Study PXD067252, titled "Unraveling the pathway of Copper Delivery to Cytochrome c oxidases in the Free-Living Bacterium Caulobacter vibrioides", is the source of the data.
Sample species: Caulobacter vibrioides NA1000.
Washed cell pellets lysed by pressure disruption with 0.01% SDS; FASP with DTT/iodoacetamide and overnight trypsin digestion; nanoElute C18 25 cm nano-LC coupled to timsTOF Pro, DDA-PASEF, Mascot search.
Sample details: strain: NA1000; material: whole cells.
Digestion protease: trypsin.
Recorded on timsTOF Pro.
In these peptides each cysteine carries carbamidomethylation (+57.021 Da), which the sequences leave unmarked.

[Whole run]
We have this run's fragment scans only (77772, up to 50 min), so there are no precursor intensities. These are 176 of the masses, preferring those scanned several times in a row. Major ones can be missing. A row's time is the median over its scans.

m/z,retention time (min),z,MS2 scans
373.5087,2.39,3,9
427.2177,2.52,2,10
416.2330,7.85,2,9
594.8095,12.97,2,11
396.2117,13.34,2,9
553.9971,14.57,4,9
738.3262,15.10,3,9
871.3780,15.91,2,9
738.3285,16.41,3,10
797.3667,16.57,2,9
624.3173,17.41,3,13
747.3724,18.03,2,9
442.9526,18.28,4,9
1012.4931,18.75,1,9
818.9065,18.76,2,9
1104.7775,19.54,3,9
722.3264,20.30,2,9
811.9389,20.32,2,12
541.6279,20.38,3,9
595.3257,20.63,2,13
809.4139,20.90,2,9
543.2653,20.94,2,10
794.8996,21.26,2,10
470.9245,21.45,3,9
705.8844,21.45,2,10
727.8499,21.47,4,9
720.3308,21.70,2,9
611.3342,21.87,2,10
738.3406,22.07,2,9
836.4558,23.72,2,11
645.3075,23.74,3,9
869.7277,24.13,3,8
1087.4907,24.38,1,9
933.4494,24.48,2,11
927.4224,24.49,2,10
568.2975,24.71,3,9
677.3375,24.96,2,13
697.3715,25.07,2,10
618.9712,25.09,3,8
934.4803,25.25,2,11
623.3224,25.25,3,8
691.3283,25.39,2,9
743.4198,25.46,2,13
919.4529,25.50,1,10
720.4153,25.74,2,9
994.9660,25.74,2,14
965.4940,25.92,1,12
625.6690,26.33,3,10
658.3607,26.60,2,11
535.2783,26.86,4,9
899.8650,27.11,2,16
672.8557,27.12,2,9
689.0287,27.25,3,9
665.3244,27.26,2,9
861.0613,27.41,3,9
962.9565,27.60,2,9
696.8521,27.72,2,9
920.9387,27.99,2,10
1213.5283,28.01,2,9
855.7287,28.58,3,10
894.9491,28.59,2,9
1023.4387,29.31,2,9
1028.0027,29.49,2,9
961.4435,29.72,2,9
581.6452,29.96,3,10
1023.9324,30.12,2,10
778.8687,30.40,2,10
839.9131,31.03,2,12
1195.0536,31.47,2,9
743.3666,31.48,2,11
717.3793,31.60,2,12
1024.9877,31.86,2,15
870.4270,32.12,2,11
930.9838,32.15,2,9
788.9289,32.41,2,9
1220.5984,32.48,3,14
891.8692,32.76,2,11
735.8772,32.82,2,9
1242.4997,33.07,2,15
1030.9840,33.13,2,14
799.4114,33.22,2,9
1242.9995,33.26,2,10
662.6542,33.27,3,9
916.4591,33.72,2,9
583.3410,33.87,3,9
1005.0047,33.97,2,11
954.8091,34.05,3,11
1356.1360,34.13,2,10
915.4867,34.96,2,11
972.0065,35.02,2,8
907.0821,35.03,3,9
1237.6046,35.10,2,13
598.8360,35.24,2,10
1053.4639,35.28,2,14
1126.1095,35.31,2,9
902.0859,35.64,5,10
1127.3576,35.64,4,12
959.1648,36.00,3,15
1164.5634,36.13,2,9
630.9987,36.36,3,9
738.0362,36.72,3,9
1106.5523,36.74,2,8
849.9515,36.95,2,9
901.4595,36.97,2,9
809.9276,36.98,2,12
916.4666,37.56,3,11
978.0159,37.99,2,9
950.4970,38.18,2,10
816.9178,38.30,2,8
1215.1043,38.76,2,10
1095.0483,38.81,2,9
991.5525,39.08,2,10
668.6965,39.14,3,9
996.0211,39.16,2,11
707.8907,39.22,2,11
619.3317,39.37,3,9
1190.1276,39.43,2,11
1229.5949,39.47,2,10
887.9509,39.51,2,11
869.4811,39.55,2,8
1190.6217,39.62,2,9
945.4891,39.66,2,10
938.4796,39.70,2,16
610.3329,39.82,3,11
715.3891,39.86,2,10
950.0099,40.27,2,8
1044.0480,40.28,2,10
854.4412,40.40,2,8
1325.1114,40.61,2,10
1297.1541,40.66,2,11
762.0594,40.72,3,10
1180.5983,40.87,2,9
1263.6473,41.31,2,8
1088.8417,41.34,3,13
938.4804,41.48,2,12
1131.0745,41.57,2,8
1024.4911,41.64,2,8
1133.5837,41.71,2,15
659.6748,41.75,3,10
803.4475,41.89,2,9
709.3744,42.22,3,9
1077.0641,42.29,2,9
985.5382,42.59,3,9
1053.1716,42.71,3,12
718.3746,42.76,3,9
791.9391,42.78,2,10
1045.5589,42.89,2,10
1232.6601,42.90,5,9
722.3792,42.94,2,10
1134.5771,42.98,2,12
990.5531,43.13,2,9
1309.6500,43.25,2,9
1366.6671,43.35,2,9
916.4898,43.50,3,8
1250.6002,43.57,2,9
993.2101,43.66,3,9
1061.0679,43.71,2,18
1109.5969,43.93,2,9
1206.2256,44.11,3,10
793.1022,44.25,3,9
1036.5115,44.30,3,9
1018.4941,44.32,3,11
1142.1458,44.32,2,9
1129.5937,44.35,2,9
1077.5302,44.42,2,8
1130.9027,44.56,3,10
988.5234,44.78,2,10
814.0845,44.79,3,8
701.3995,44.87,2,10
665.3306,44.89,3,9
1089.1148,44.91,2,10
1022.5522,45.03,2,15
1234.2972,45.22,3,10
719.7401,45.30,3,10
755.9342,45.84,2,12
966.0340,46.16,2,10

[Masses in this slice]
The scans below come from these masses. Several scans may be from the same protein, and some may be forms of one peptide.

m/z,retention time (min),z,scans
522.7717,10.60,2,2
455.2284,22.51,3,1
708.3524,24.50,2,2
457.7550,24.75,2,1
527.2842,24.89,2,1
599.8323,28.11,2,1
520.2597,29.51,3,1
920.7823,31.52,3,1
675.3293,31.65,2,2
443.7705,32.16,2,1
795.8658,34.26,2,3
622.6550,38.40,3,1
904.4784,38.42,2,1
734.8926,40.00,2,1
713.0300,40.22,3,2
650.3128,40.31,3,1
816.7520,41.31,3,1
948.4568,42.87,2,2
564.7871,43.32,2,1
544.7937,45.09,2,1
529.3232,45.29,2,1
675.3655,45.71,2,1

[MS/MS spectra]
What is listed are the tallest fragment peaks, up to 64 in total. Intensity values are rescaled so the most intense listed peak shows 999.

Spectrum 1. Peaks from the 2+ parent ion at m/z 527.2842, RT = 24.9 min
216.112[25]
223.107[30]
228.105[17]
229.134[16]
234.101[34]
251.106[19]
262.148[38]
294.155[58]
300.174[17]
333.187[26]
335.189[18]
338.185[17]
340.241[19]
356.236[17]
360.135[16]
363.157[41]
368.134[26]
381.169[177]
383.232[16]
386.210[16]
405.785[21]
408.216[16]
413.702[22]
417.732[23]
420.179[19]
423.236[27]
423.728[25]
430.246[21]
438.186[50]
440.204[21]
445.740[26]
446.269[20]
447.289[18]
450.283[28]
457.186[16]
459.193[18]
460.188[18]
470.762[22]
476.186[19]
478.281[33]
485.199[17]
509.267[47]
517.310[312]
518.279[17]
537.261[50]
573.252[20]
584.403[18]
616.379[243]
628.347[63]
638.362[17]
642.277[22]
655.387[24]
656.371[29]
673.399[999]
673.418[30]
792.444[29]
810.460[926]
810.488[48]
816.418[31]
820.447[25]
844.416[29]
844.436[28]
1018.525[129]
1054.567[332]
Possible sequences: {"GWHGVAIASR": "99%"}
Protein: Exodeoxyribonuclease III (CCNA_03821, A0A0H3CG43)
Assigned peaks: 262.148 = y2; 333.187 = y3; 446.269 = y4; 517.310 = y5; 616.379 = y6; 673.399 = y7; 810.460 = y8; 381.169 = b3; 438.186 = b4; 537.261 = b5; 300.174 = y6-NH3++; 655.387 = y7-H2O; 656.371 = y7-NH3; 792.444 = y8-H2O; 363.157 = b3-H2O; 420.179 = b4-H2O; 216.112 = a2; 518.279 = parent-H2O++; 294.155 = internal HGV

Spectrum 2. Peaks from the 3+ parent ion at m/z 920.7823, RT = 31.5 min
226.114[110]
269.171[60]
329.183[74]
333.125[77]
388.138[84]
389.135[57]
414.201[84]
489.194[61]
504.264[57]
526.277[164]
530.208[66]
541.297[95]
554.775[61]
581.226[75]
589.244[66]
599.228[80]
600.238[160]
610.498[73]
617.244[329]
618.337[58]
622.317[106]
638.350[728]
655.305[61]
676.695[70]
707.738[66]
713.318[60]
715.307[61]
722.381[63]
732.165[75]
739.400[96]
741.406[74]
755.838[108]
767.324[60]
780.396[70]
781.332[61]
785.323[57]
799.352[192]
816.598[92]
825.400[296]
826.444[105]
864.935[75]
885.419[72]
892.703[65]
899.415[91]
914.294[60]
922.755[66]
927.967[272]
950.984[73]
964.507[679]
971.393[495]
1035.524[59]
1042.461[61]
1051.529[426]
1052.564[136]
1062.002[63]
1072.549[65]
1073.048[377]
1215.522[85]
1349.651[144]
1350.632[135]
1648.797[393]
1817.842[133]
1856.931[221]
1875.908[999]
Possible sequences: {"EEETQPAGEPVAASEAISPQTPPPEAK": "90%"}
Protein: 3-methylmercaptopropionyl-CoA ligase (CCNA_00970, A0A0H3C895)
Assigned peaks: 541.297 = y5; 638.350 = y6; 739.400 = y7; 964.507 = y9; 1051.529 = y10; 526.277 = y10++; 618.337 = y12++; 1072.549 = y22++; 388.138 = b3; 617.244 = b5; 785.323 = b7; 971.393 = b9; 329.183 = y3-H2O; 722.381 = y7-NH3; 950.984 = y19-H2O++; 599.228 = b5-H2O; 767.324 = b7-H2O; 589.244 = a5; 414.201 = internal SPQT

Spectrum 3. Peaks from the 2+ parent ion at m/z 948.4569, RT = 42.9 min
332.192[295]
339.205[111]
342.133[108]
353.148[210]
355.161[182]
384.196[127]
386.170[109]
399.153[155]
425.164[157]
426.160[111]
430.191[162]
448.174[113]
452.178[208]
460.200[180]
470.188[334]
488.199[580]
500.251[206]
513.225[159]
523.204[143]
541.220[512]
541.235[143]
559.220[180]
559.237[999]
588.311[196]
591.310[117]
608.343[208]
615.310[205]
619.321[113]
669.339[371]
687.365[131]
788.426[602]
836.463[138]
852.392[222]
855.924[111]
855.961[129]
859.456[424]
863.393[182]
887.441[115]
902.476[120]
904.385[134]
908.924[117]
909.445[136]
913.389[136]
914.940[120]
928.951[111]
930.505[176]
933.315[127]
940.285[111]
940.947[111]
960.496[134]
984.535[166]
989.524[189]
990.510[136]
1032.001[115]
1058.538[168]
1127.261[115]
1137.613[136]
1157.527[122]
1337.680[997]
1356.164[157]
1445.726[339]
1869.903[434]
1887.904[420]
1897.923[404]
Possible sequences: {"EGETAAPQEFIDYLQGK": "90%"}
Protein: 3-methylmercaptopropionyl-CoA ligase (CCNA_00970, A0A0H3C895)
Assigned peaks: 332.192 = y3; 608.343 = y5; 836.463 = y7; 1337.680 = y11; 669.339 = y11++; 488.199 = b5; 559.237 = b6; 913.389 = b9; 591.310 = y5-NH3; 399.153 = b4-H2O; 470.188 = b5-H2O; 541.220 = b6-H2O; 355.161 = internal PQE; 615.310 = internal PQEFI

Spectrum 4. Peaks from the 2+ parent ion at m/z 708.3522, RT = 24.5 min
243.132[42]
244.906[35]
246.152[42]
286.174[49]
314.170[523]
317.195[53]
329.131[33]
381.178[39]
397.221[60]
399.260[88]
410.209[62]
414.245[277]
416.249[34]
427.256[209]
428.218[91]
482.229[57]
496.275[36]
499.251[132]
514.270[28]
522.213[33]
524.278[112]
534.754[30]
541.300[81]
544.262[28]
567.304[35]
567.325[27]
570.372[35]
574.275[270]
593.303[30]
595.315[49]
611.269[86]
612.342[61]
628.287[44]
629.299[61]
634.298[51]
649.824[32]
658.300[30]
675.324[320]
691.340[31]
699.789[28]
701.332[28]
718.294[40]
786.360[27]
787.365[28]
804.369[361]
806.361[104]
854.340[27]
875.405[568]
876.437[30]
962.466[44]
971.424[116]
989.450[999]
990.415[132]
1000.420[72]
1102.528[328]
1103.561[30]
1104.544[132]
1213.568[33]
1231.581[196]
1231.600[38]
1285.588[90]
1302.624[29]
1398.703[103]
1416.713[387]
Possible sequences: {"IAEINAETCPAAR": "99%"}
Protein: 3-methylmercaptopropionyl-CoA ligase (CCNA_00970, A0A0H3C895)
Assigned peaks: 246.152 = y2; 317.195 = y3; 414.245 = y4; 574.275 = y5; 675.324 = y6; 804.369 = y7; 875.405 = y8; 989.450 = y9; 1102.528 = y10; 1231.581 = y11; 1302.624 = y12; 314.170 = b3; 427.256 = b4; 541.300 = b5; 612.342 = b6; 397.221 = y4-NH3; 658.300 = y6-NH3; 786.360 = y7-H2O; 971.424 = y9-H2O; 1213.568 = y11-H2O; 1285.588 = y12-NH3; 524.278 = b5-NH3; 595.315 = b6-NH3; 286.174 = a3; 399.260 = a4; 243.132 = internal EI; 329.131 = internal CPA; 428.218 = internal AEIN

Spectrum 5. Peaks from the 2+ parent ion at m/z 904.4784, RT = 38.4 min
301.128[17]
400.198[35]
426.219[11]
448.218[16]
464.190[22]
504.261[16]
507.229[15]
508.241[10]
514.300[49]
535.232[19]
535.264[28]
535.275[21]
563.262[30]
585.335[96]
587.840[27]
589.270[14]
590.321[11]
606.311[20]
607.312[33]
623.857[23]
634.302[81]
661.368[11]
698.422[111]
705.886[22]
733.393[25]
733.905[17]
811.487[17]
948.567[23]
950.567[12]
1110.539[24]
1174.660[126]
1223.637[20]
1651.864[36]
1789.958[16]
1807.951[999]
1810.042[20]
Possible sequences: {"VGWGYAPEHIIAPIER": "99%"}
Protein: Histidinol-phosphate aminotransferase 1 (hisC1, Q9A671)
Assigned peaks: 514.300 = y4; 585.335 = y5; 698.422 = y6; 948.567 = y8; 1174.660 = y10; 587.840 = y10++; 733.393 = y13++; 1651.864 = y14; 400.198 = b4; 563.262 = b5; 634.302 = b6; 1110.539 = b10; 1223.637 = b11; 535.264 = a5; 1807.951 = parent; 661.368 = internal PEHIIA

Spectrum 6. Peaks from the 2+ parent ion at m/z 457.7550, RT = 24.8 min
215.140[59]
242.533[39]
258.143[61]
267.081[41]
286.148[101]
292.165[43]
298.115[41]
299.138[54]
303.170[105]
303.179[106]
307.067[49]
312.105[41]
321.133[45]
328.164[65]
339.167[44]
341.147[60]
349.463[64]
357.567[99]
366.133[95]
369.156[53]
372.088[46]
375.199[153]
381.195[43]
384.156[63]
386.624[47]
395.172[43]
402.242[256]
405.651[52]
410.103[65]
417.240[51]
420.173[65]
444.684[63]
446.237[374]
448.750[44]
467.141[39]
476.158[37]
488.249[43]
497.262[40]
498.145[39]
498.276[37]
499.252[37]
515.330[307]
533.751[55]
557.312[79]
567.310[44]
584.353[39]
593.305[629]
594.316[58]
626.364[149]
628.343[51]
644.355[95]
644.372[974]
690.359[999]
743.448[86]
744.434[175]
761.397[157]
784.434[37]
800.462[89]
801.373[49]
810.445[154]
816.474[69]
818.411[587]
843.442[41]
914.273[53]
Possible sequences: {"NGVELVGAR": "99%"}
Protein: Type I restriction-modification system restriction subunit (CCNA_00659, A0A0H3C5A5)
Assigned peaks: 303.179 = y3; 402.242 = y4; 515.330 = y5; 644.372 = y6; 743.448 = y7; 800.462 = y8; 286.148 = y3-NH3; 626.364 = y6-H2O; 594.316 = b6-H2O; 448.750 = parent-H2O++

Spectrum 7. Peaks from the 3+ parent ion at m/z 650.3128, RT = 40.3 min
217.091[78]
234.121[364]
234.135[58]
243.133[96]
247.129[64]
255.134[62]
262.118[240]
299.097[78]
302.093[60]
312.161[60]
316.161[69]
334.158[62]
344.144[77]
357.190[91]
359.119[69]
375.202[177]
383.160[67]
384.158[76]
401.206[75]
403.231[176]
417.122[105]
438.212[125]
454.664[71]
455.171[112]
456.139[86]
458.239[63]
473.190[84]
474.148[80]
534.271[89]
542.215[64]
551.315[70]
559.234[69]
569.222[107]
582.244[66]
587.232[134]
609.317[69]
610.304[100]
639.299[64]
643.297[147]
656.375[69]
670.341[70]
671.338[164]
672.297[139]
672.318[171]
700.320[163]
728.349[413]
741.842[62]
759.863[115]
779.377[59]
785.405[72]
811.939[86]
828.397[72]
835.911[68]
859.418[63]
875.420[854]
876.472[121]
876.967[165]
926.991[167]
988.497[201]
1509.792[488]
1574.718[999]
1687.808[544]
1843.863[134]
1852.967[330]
Possible sequences: {"NFIGGEDDLLFGHMGAAGK": "90%"}
Protein: Holdfast glycosyl transferase family 2 protein HfsL (hfsL, A0A0H3C8V6)
Assigned peaks: 403.231 = y5; 534.271 = y6; 671.338 = y7; 728.349 = y8; 875.420 = y9; 438.212 = y9++; 988.497 = y10; 1574.718 = y16; 1687.808 = y17; 262.118 = b2; 375.202 = b3; 357.190 = b3-H2O; 234.121 = a2; 344.144 = internal DDL; 359.119 = internal GGED; 417.122 = internal GEDD; 473.190 = internal EDDL

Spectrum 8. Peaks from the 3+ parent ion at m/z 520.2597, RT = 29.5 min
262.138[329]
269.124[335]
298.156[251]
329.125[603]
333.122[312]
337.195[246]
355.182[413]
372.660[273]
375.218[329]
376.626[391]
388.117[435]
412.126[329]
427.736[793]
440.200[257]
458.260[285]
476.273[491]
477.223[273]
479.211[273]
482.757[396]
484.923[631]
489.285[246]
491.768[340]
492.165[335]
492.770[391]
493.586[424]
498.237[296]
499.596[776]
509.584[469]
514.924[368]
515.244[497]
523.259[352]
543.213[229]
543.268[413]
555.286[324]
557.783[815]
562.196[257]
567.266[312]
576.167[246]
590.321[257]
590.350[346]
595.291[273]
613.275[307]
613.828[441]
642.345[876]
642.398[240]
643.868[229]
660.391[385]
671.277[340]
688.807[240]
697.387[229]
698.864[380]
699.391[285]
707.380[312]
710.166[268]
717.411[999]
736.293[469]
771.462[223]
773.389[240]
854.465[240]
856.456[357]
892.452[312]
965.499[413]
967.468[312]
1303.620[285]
Possible sequences: {"M(ox)QGLMQHGALTLDK": "99%"}
Protein: 3-methylmercaptopropionyl-CoA ligase (CCNA_00970, A0A0H3C895)
Assigned peaks: 262.138 = y2; 375.218 = y3; 476.273 = y4; 660.391 = y6; 717.411 = y7; 854.465 = y8; 427.736 = y8++; 491.768 = y9++; 613.828 = y11++; 642.345 = y12++; 333.122 = b3; 458.260 = y4-H2O; 699.391 = y7-H2O; 965.499 = y9-NH3; 482.757 = y9-H2O++; 269.124 = b3-CH4SO

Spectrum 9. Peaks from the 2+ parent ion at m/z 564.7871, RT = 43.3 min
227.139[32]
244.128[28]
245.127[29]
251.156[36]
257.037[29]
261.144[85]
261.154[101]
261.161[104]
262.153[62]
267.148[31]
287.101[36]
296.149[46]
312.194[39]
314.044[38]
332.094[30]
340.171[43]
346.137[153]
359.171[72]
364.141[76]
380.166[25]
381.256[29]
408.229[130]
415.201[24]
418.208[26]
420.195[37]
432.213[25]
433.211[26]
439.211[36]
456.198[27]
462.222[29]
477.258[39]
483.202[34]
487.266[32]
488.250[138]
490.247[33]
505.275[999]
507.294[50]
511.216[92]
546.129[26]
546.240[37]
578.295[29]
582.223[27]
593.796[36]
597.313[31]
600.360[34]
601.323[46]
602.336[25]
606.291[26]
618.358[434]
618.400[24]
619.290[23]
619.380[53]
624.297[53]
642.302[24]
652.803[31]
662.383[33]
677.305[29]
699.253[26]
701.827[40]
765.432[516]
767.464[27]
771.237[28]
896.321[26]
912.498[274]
Possible sequences: {"DTFFLPFNK": "99%"}
Protein: Type I restriction-modification system restriction subunit (CCNA_00659, A0A0H3C5A5)
Assigned peaks: 261.154 = y2; 408.229 = y3; 505.275 = y4; 618.358 = y5; 765.432 = y6; 912.498 = y7; 511.216 = b4; 624.297 = b5; 244.128 = y2-NH3; 487.266 = y4-H2O; 488.250 = y4-NH3; 601.323 = y5-NH3; 346.137 = b3-H2O; 606.291 = b5-H2O; 245.127 = internal PF; 261.161 = internal FL; 359.171 = internal PFN

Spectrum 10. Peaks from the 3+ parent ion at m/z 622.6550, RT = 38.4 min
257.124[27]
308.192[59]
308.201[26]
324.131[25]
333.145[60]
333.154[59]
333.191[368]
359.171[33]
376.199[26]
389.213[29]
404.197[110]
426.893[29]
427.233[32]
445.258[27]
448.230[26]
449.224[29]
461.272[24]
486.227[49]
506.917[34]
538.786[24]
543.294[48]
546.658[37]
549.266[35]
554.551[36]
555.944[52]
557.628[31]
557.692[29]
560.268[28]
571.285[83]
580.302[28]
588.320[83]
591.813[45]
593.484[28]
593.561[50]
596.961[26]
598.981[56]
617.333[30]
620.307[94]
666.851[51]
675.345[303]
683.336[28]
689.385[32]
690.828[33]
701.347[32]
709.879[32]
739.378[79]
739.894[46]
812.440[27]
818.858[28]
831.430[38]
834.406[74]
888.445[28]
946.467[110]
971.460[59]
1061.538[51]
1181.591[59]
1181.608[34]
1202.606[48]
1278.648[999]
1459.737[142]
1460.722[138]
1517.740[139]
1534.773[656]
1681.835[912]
Possible sequences: {"ALFGQAPPIHDVATDWK": "99%"}
Protein: 3-methylmercaptopropionyl-CoA ligase (CCNA_00970, A0A0H3C895)
Assigned peaks: 333.191 = y2; 549.266 = y4; 620.307 = y5; 834.406 = y7; 971.460 = y8; 486.227 = y8++; 1181.591 = y10; 1278.648 = y11; 675.345 = y12++; 739.378 = y13++; 1534.773 = y14; 1681.835 = y15; 598.981 = y16+++; 389.213 = b4; 588.320 = b6; 709.879 = b14++; 1459.737 = y13-H2O; 1460.722 = y13-NH3; 1517.740 = y14-NH3; 571.285 = b6-NH3; 257.124 = internal GQA; 333.154 = internal FGQ; 404.197 = internal FGQA; 445.258 = internal PPIH

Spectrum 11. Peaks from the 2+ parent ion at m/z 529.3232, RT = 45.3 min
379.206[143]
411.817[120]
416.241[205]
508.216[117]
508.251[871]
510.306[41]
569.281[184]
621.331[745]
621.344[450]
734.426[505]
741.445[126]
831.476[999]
Possible sequences: {"LLPLLEFGR": "99%"}
Protein: Type I restriction-modification system restriction subunit (CCNA_00659, A0A0H3C5A5)
Assigned peaks: 379.206 = y3; 508.251 = y4; 621.331 = y5; 734.426 = y6; 831.476 = y7; 416.241 = y7++

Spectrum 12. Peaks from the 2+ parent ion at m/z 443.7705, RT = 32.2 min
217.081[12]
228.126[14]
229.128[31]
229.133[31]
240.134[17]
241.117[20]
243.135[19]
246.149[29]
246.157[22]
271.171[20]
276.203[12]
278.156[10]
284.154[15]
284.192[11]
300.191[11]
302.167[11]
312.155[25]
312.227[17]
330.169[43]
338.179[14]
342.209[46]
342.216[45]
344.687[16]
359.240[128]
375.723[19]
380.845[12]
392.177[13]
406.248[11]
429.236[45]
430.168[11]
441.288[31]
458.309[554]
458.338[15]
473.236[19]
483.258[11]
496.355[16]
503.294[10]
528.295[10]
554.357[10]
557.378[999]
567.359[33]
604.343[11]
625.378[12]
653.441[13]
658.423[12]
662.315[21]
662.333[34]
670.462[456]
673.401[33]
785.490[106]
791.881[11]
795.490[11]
Possible sequences: {"TDIVVLAR": "99%"}
Protein: Formyltetrahydrofolate deformylase (purU, A0A0H3CE68)
Assigned peaks: 246.157 = y2; 359.240 = y3; 458.309 = y4; 557.378 = y5; 670.462 = y6; 785.490 = y7; 217.081 = b2; 330.169 = b3; 429.236 = b4; 229.128 = y2-NH3; 342.216 = y3-NH3; 653.441 = y6-NH3; 312.155 = b3-H2O; 312.227 = internal IVV

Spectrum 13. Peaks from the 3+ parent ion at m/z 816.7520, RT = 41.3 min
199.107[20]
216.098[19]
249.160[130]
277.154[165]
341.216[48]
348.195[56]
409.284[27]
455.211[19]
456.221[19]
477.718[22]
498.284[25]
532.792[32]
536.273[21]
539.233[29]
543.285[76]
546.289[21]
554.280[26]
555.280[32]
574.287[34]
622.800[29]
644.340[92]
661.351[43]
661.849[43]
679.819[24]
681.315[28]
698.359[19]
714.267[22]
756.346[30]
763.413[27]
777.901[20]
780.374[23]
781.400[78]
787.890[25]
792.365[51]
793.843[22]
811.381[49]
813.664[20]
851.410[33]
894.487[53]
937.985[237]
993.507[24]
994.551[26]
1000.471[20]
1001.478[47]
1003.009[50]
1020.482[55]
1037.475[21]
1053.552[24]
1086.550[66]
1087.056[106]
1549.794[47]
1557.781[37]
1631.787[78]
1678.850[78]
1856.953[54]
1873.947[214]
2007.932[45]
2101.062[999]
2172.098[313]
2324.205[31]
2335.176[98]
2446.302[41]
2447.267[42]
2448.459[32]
Possible sequences: {"IYAPEPVEEVAADAVLHTPEAAR": "99%"}
Protein: 3-methylmercaptopropionyl-CoA ligase (CCNA_00970, A0A0H3C895)
Assigned peaks: 543.285 = y5; 644.340 = y6; 781.400 = y7; 894.487 = y8; 532.792 = y10++; 661.351 = y13++; 1549.794 = y15; 1678.850 = y16; 937.985 = y18++; 2101.062 = y20; 2172.098 = y21; 1086.550 = y21++; 2335.176 = y22; 277.154 = b2; 348.195 = b3; 574.287 = b5; 1856.953 = y18-H2O; 993.507 = y19-H2O++; 249.160 = a2; 199.107 = internal TP; 455.211 = internal EPVE; 554.280 = internal PVEEV; 681.315 = internal PEPVEE; 661.849 = y13++ 13C; 1087.056 = y21++ 13C

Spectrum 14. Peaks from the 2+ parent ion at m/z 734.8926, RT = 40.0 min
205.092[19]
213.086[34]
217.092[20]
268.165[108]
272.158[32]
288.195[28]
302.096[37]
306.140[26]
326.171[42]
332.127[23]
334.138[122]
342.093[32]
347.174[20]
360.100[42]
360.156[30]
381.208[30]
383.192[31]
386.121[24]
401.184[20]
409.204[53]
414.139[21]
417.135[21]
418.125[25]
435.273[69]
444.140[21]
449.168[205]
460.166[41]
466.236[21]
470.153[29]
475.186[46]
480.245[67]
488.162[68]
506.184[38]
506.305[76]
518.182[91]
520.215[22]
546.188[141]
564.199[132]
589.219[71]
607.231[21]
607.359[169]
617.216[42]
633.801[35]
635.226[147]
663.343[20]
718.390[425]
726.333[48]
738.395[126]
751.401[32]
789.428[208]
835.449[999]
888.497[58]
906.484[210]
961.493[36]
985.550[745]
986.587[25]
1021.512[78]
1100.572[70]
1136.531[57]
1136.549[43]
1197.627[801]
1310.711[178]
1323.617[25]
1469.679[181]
Possible sequences: {"SALPDPVAPFAVER": "99%"}
Protein: Holdfast glycosyl transferase family 2 protein HfsL (hfsL, A0A0H3C8V6)
Assigned peaks: 718.390 = y6; 789.428 = y7; 888.497 = y8; 985.550 = y9; 1100.572 = y10; 1197.627 = y11; 1310.711 = y12; 272.158 = b3; 751.401 = b8; 466.236 = b5-H2O; 268.165 = internal PVA; 326.171 = internal LPD; 383.192 = internal DPVA; 480.245 = internal PDPVA
Probably mixed in: FGEDDAPMTAFIR (2+, m/z 735.34): 334.138 = b3; 435.273 = y3; 449.168 = b4; 564.199 = b5; 607.359 = y5; 738.395 = y6; 835.449 = y7; 906.484 = y8; 1021.512 = y9; 1136.549 = y10

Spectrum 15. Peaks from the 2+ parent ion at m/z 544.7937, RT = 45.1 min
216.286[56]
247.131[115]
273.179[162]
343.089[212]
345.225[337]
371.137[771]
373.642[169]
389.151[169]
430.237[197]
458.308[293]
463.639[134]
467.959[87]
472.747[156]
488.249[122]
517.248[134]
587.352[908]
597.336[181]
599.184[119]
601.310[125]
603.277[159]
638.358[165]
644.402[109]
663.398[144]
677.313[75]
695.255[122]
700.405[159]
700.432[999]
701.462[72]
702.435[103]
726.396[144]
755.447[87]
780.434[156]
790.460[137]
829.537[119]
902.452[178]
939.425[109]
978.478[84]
Possible sequences: {"DSWLEILGR": "99%"}
Protein: Type I restriction-modification system restriction subunit (CCNA_00659, A0A0H3C5A5)
Assigned peaks: 345.225 = y3; 458.308 = y4; 587.352 = y5; 700.432 = y6; 389.151 = b3; 371.137 = b3-H2O

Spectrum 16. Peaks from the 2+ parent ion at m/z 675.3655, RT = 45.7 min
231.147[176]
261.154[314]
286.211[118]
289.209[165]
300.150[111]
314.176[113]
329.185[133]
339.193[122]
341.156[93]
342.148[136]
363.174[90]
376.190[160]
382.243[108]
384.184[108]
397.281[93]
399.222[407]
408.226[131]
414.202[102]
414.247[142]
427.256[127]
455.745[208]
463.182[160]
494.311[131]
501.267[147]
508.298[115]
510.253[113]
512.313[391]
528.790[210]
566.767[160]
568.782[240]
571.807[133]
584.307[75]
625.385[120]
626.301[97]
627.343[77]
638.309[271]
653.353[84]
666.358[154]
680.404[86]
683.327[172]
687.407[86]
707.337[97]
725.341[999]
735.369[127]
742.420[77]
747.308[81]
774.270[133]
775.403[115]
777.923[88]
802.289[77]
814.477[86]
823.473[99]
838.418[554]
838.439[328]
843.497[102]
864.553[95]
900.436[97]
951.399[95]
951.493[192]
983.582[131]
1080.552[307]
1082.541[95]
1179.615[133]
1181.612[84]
Possible sequences: {"AVVELLSQFMGR": "99%"}
Protein: Histidinol-phosphate aminotransferase 1 (hisC1, Q9A671)
Assigned peaks: 363.174 = y3; 510.253 = y4; 638.309 = y5; 725.341 = y6; 838.418 = y7; 951.493 = y8; 1080.552 = y9; 1179.615 = y10; 399.222 = b4; 512.313 = b5; 625.385 = b6; 707.337 = y6-H2O; 666.358 = parent-H2O++

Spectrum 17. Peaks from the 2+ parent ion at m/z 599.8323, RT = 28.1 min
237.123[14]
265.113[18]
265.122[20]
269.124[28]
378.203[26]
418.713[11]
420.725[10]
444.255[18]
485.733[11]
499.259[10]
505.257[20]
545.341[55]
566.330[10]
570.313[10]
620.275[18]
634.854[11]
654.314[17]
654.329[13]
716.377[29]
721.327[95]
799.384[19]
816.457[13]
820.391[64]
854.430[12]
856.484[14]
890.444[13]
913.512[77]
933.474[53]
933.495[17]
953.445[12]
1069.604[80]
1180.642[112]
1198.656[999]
Possible sequences: {"ERPGVDLSGLR": "99%"}
Protein: Type I restriction-modification system restriction subunit (CCNA_00659, A0A0H3C5A5)
Assigned peaks: 545.341 = y5; 816.457 = y8; 913.512 = y9; 1069.604 = y10; 654.314 = b6; 854.430 = b8; 269.124 = b2-NH3; 418.713 = b8-H2O++; 1198.656 = parent
Probably mixed in: TYIVTDACVR (2+, m/z 599.30): 378.203 = b3; 505.257 = y4; 721.327 = y6; 820.391 = y7; 933.474 = y8

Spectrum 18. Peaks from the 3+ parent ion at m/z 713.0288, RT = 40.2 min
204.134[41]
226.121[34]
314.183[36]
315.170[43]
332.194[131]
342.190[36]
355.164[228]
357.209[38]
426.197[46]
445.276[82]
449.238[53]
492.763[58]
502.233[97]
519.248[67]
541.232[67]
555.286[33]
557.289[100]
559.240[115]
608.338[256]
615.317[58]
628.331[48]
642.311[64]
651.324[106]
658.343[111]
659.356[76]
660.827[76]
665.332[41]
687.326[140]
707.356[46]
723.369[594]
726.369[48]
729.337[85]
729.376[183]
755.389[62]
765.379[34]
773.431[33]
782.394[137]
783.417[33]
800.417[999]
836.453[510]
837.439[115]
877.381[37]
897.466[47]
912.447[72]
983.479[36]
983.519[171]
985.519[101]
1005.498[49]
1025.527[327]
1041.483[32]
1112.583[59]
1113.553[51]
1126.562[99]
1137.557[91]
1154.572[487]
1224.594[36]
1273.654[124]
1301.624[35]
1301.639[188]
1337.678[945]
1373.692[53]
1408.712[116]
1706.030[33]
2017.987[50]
Against scan 3, the neutral mass is about 241.17 Da heavier. Recurring here: scan 3's y3, y5, y7 and y11. Moved by the same mass: that scan's b5 to 729.376 (b7 here), b6 to 800.417 (b8 here), b9 to 1154.572 (b11 here).
Possible sequences: {"LKEGETAAPQEFIDYLQGK": "99%"}
Protein: 3-methylmercaptopropionyl-CoA ligase (CCNA_00970, A0A0H3C895)
Assigned peaks: 204.134 = y2; 332.194 = y3; 445.276 = y4; 608.338 = y5; 723.369 = y6; 836.453 = y7; 983.519 = y8; 1337.678 = y11; 1408.712 = y12; 557.289 = b5; 658.343 = b6; 729.376 = b7; 800.417 = b8; 897.466 = b9; 449.238 = b9++; 1025.527 = b10; 1154.572 = b11; 1301.639 = b12; 651.324 = b12++; 765.379 = b14++; 314.183 = y3-H2O; 315.170 = y3-NH3; 660.827 = y11-NH3++; 642.311 = b12-H2O++; 707.356 = parent-NH3+++; 355.164 = internal PQE; 426.197 = internal APQE; 502.233 = internal PQEF; 615.317 = internal PQEFI

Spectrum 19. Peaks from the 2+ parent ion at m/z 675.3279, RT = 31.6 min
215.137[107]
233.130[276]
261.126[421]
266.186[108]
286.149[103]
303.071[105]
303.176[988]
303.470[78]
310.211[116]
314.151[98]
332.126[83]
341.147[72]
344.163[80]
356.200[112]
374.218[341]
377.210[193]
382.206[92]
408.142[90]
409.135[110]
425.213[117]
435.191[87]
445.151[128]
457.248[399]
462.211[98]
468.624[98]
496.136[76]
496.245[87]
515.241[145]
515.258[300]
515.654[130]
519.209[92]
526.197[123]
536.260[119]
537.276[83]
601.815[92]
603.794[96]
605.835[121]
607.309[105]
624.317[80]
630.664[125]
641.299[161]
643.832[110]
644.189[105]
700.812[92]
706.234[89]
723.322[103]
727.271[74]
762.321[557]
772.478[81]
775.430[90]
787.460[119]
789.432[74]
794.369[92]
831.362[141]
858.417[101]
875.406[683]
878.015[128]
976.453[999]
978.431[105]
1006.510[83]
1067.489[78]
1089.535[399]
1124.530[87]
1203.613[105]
Possible sequences: {"M(ox)ILTLSCPDQR": "99%"}
Protein: Formyltetrahydrofolate deformylase (purU, A0A0H3CE68)
Assigned peaks: 303.176 = y2; 515.258 = y4; 762.321 = y6; 875.406 = y7; 976.453 = y8; 1089.535 = y9; 601.815 = y10++; 261.126 = b2; 286.149 = y2-NH3; 310.211 = b3-CH4SO; 356.200 = b3-H2O; 457.248 = b4-H2O; 233.130 = a2; 215.137 = internal LT; 341.147 = internal PDQ

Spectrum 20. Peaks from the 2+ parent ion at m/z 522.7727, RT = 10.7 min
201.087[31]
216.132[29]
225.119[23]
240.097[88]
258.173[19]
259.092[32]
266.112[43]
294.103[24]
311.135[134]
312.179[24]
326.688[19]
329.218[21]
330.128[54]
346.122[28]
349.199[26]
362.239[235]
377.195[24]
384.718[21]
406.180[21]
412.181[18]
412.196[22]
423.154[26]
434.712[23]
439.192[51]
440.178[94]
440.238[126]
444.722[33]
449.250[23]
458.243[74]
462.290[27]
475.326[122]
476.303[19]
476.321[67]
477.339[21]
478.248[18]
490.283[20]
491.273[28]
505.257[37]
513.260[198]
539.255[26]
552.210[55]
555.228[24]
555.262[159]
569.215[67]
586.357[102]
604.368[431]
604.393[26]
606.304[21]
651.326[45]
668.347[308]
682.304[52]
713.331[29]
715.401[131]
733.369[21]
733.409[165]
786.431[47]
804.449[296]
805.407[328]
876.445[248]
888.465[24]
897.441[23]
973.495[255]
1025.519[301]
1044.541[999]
Possible sequences: {"APAHIDQHR": "99%"}
Protein: Holdfast glycosyl transferase family 2 protein HfsL (hfsL, A0A0H3C8V6)
Assigned peaks: 312.179 = y2; 440.238 = y3; 555.262 = y4; 668.347 = y5; 805.407 = y6; 876.445 = y7; 973.495 = y8; 377.195 = b4; 490.283 = b5; 733.369 = b7; 651.326 = y5-NH3; 478.248 = y8-H2O++; 349.199 = a4; 1044.541 = parent

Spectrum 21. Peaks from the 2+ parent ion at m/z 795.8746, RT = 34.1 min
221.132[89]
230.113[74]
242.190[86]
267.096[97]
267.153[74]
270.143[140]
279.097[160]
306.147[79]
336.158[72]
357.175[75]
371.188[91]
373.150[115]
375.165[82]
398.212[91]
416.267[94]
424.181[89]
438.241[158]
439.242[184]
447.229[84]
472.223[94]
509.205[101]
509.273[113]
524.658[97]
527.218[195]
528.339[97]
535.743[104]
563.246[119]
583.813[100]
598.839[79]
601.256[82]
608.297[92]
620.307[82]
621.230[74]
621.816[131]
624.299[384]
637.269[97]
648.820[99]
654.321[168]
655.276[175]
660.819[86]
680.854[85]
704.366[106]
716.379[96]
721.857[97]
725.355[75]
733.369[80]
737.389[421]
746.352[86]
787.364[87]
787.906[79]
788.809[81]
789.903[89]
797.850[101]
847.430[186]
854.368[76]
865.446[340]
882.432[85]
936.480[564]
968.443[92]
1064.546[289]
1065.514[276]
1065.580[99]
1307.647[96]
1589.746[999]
Possible sequences: {"YDFTQAQIDAYGAK": "99%"}
Protein: RDD family membrane protein (CCNA_00604, A0A0H3C5U9)
Assigned peaks: 438.241 = y4; 509.273 = y5; 624.299 = y6; 737.389 = y7; 865.446 = y8; 936.480 = y9; 1064.546 = y10; 279.097 = b2; 527.218 = b4; 655.276 = b5; 854.368 = b7; 847.430 = y8-H2O; 509.205 = b4-H2O; 637.269 = b5-H2O; 787.364 = parent-NH3++

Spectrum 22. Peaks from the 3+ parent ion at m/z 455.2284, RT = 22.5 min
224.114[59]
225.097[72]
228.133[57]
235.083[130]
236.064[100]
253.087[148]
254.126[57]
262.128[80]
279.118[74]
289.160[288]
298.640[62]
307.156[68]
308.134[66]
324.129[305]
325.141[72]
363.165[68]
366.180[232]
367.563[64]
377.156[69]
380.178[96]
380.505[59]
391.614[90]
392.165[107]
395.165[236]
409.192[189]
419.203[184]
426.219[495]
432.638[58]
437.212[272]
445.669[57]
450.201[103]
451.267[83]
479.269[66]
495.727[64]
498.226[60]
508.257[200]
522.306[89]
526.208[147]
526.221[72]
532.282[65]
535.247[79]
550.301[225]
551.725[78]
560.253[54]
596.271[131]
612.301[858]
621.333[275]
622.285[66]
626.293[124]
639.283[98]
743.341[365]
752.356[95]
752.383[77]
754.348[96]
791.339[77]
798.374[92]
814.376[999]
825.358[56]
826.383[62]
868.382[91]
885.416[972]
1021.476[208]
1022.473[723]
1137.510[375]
Possible sequences: {"IIDHAAMWHGGR": "99%"}
Protein: 3-methylmercaptopropionyl-CoA ligase (CCNA_00970, A0A0H3C895)
Assigned peaks: 289.160 = y3; 426.219 = y4; 612.301 = y5; 743.341 = y6; 814.376 = y7; 885.416 = y8; 1022.473 = y9; 1137.510 = y10; 479.269 = b4; 550.301 = b5; 621.333 = b6; 752.383 = b7; 409.192 = y4-NH3; 868.382 = y8-NH3; 560.253 = y10-H2O++; 532.282 = b5-H2O; 451.267 = a4; 522.306 = a5; 324.129 = internal DHA; 366.180 = internal IDH; 395.165 = internal DHAA; 437.212 = internal IDHA; 526.221 = internal AMWH

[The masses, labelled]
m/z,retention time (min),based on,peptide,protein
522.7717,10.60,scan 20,APAHIDQHR,hfsL
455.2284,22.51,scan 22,IIDHAAMWHGGR,3-methylmercaptopropionyl-CoA ligase (A0A0H3C895)
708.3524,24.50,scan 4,IAEINAETCPAAR,3-methylmercaptopropionyl-CoA ligase (A0A0H3C895)
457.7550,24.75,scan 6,NGVELVGAR,Type I restriction-modification system restriction subunit (A0A0H3C5A5)
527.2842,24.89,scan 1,GWHGVAIASR,Exodeoxyribonuclease III (A0A0H3CG43)
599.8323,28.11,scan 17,ERPGVDLSGLR,Type I restriction-modification system restriction subunit (A0A0H3C5A5)
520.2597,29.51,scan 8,M(ox)QGLMQHGALTLDK,3-methylmercaptopropionyl-CoA ligase (A0A0H3C895)
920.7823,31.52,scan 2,EEETQPAGEPVAASEAISPQTPPPEAK,3-methylmercaptopropionyl-CoA ligase (A0A0H3C895)
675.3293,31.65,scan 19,M(ox)ILTLSCPDQR,purU
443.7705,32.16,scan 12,TDIVVLAR,purU
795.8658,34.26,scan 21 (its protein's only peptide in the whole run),YDFTQAQIDAYGAK,RDD family membrane protein (A0A0H3C5U9) (rests on one peptide)
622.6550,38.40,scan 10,ALFGQAPPIHDVATDWK,3-methylmercaptopropionyl-CoA ligase (A0A0H3C895)
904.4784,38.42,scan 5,VGWGYAPEHIIAPIER,hisC1
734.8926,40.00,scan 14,SALPDPVAPFAVER,hfsL
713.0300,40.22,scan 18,LKEGETAAPQEFIDYLQGK,3-methylmercaptopropionyl-CoA ligase (A0A0H3C895)
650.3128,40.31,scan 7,NFIGGEDDLLFGHMGAAGK,hfsL
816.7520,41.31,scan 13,IYAPEPVEEVAADAVLHTPEAAR,3-methylmercaptopropionyl-CoA ligase (A0A0H3C895)
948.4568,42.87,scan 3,EGETAAPQEFIDYLQGK,3-methylmercaptopropionyl-CoA ligase (A0A0H3C895)
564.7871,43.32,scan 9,DTFFLPFNK,Type I restriction-modification system restriction subunit (A0A0H3C5A5)
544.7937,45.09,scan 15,DSWLEILGR,Type I restriction-modification system restriction subunit (A0A0H3C5A5)
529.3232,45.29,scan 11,LLPLLEFGR,Type I restriction-modification system restriction subunit (A0A0H3C5A5)
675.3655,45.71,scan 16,AVVELLSQFMGR,hisC1

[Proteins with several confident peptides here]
- Scans 2, 3, 4, 8, 10, 13, 18 and 22: 8 peptides of 3-methylmercaptopropionyl-CoA ligase (CCNA_00970, A0A0H3C895). These scans cover residues 1-26, 491-509, 576-625, 846-862 and 900-912 of its 1006 residues.
- Scans 5 and 16: 2 peptides of Histidinol-phosphate aminotransferase 1 (hisC1, Q9A671). These scans cover residues 225-240 and 348-359 of its 359 residues.
- Scans 6, 9, 11, 15 and 17: 5 peptides of Type I restriction-modification system restriction subunit (CCNA_00659, A0A0H3C5A5). These scans cover residues 89-97, 215-223, 251-259 and 858-877 of its 964 residues.
- Scans 7, 14 and 20: 3 peptides of Holdfast glycosyl transferase family 2 protein HfsL (hfsL, A0A0H3C8V6). These scans cover residues 126-134 and 166-198 of its 306 residues.
- Scans 12 and 19: 2 peptides of Formyltetrahydrofolate deformylase (purU, A0A0H3CE68). These scans cover residues 1-11 and 159-166 of its 280 residues.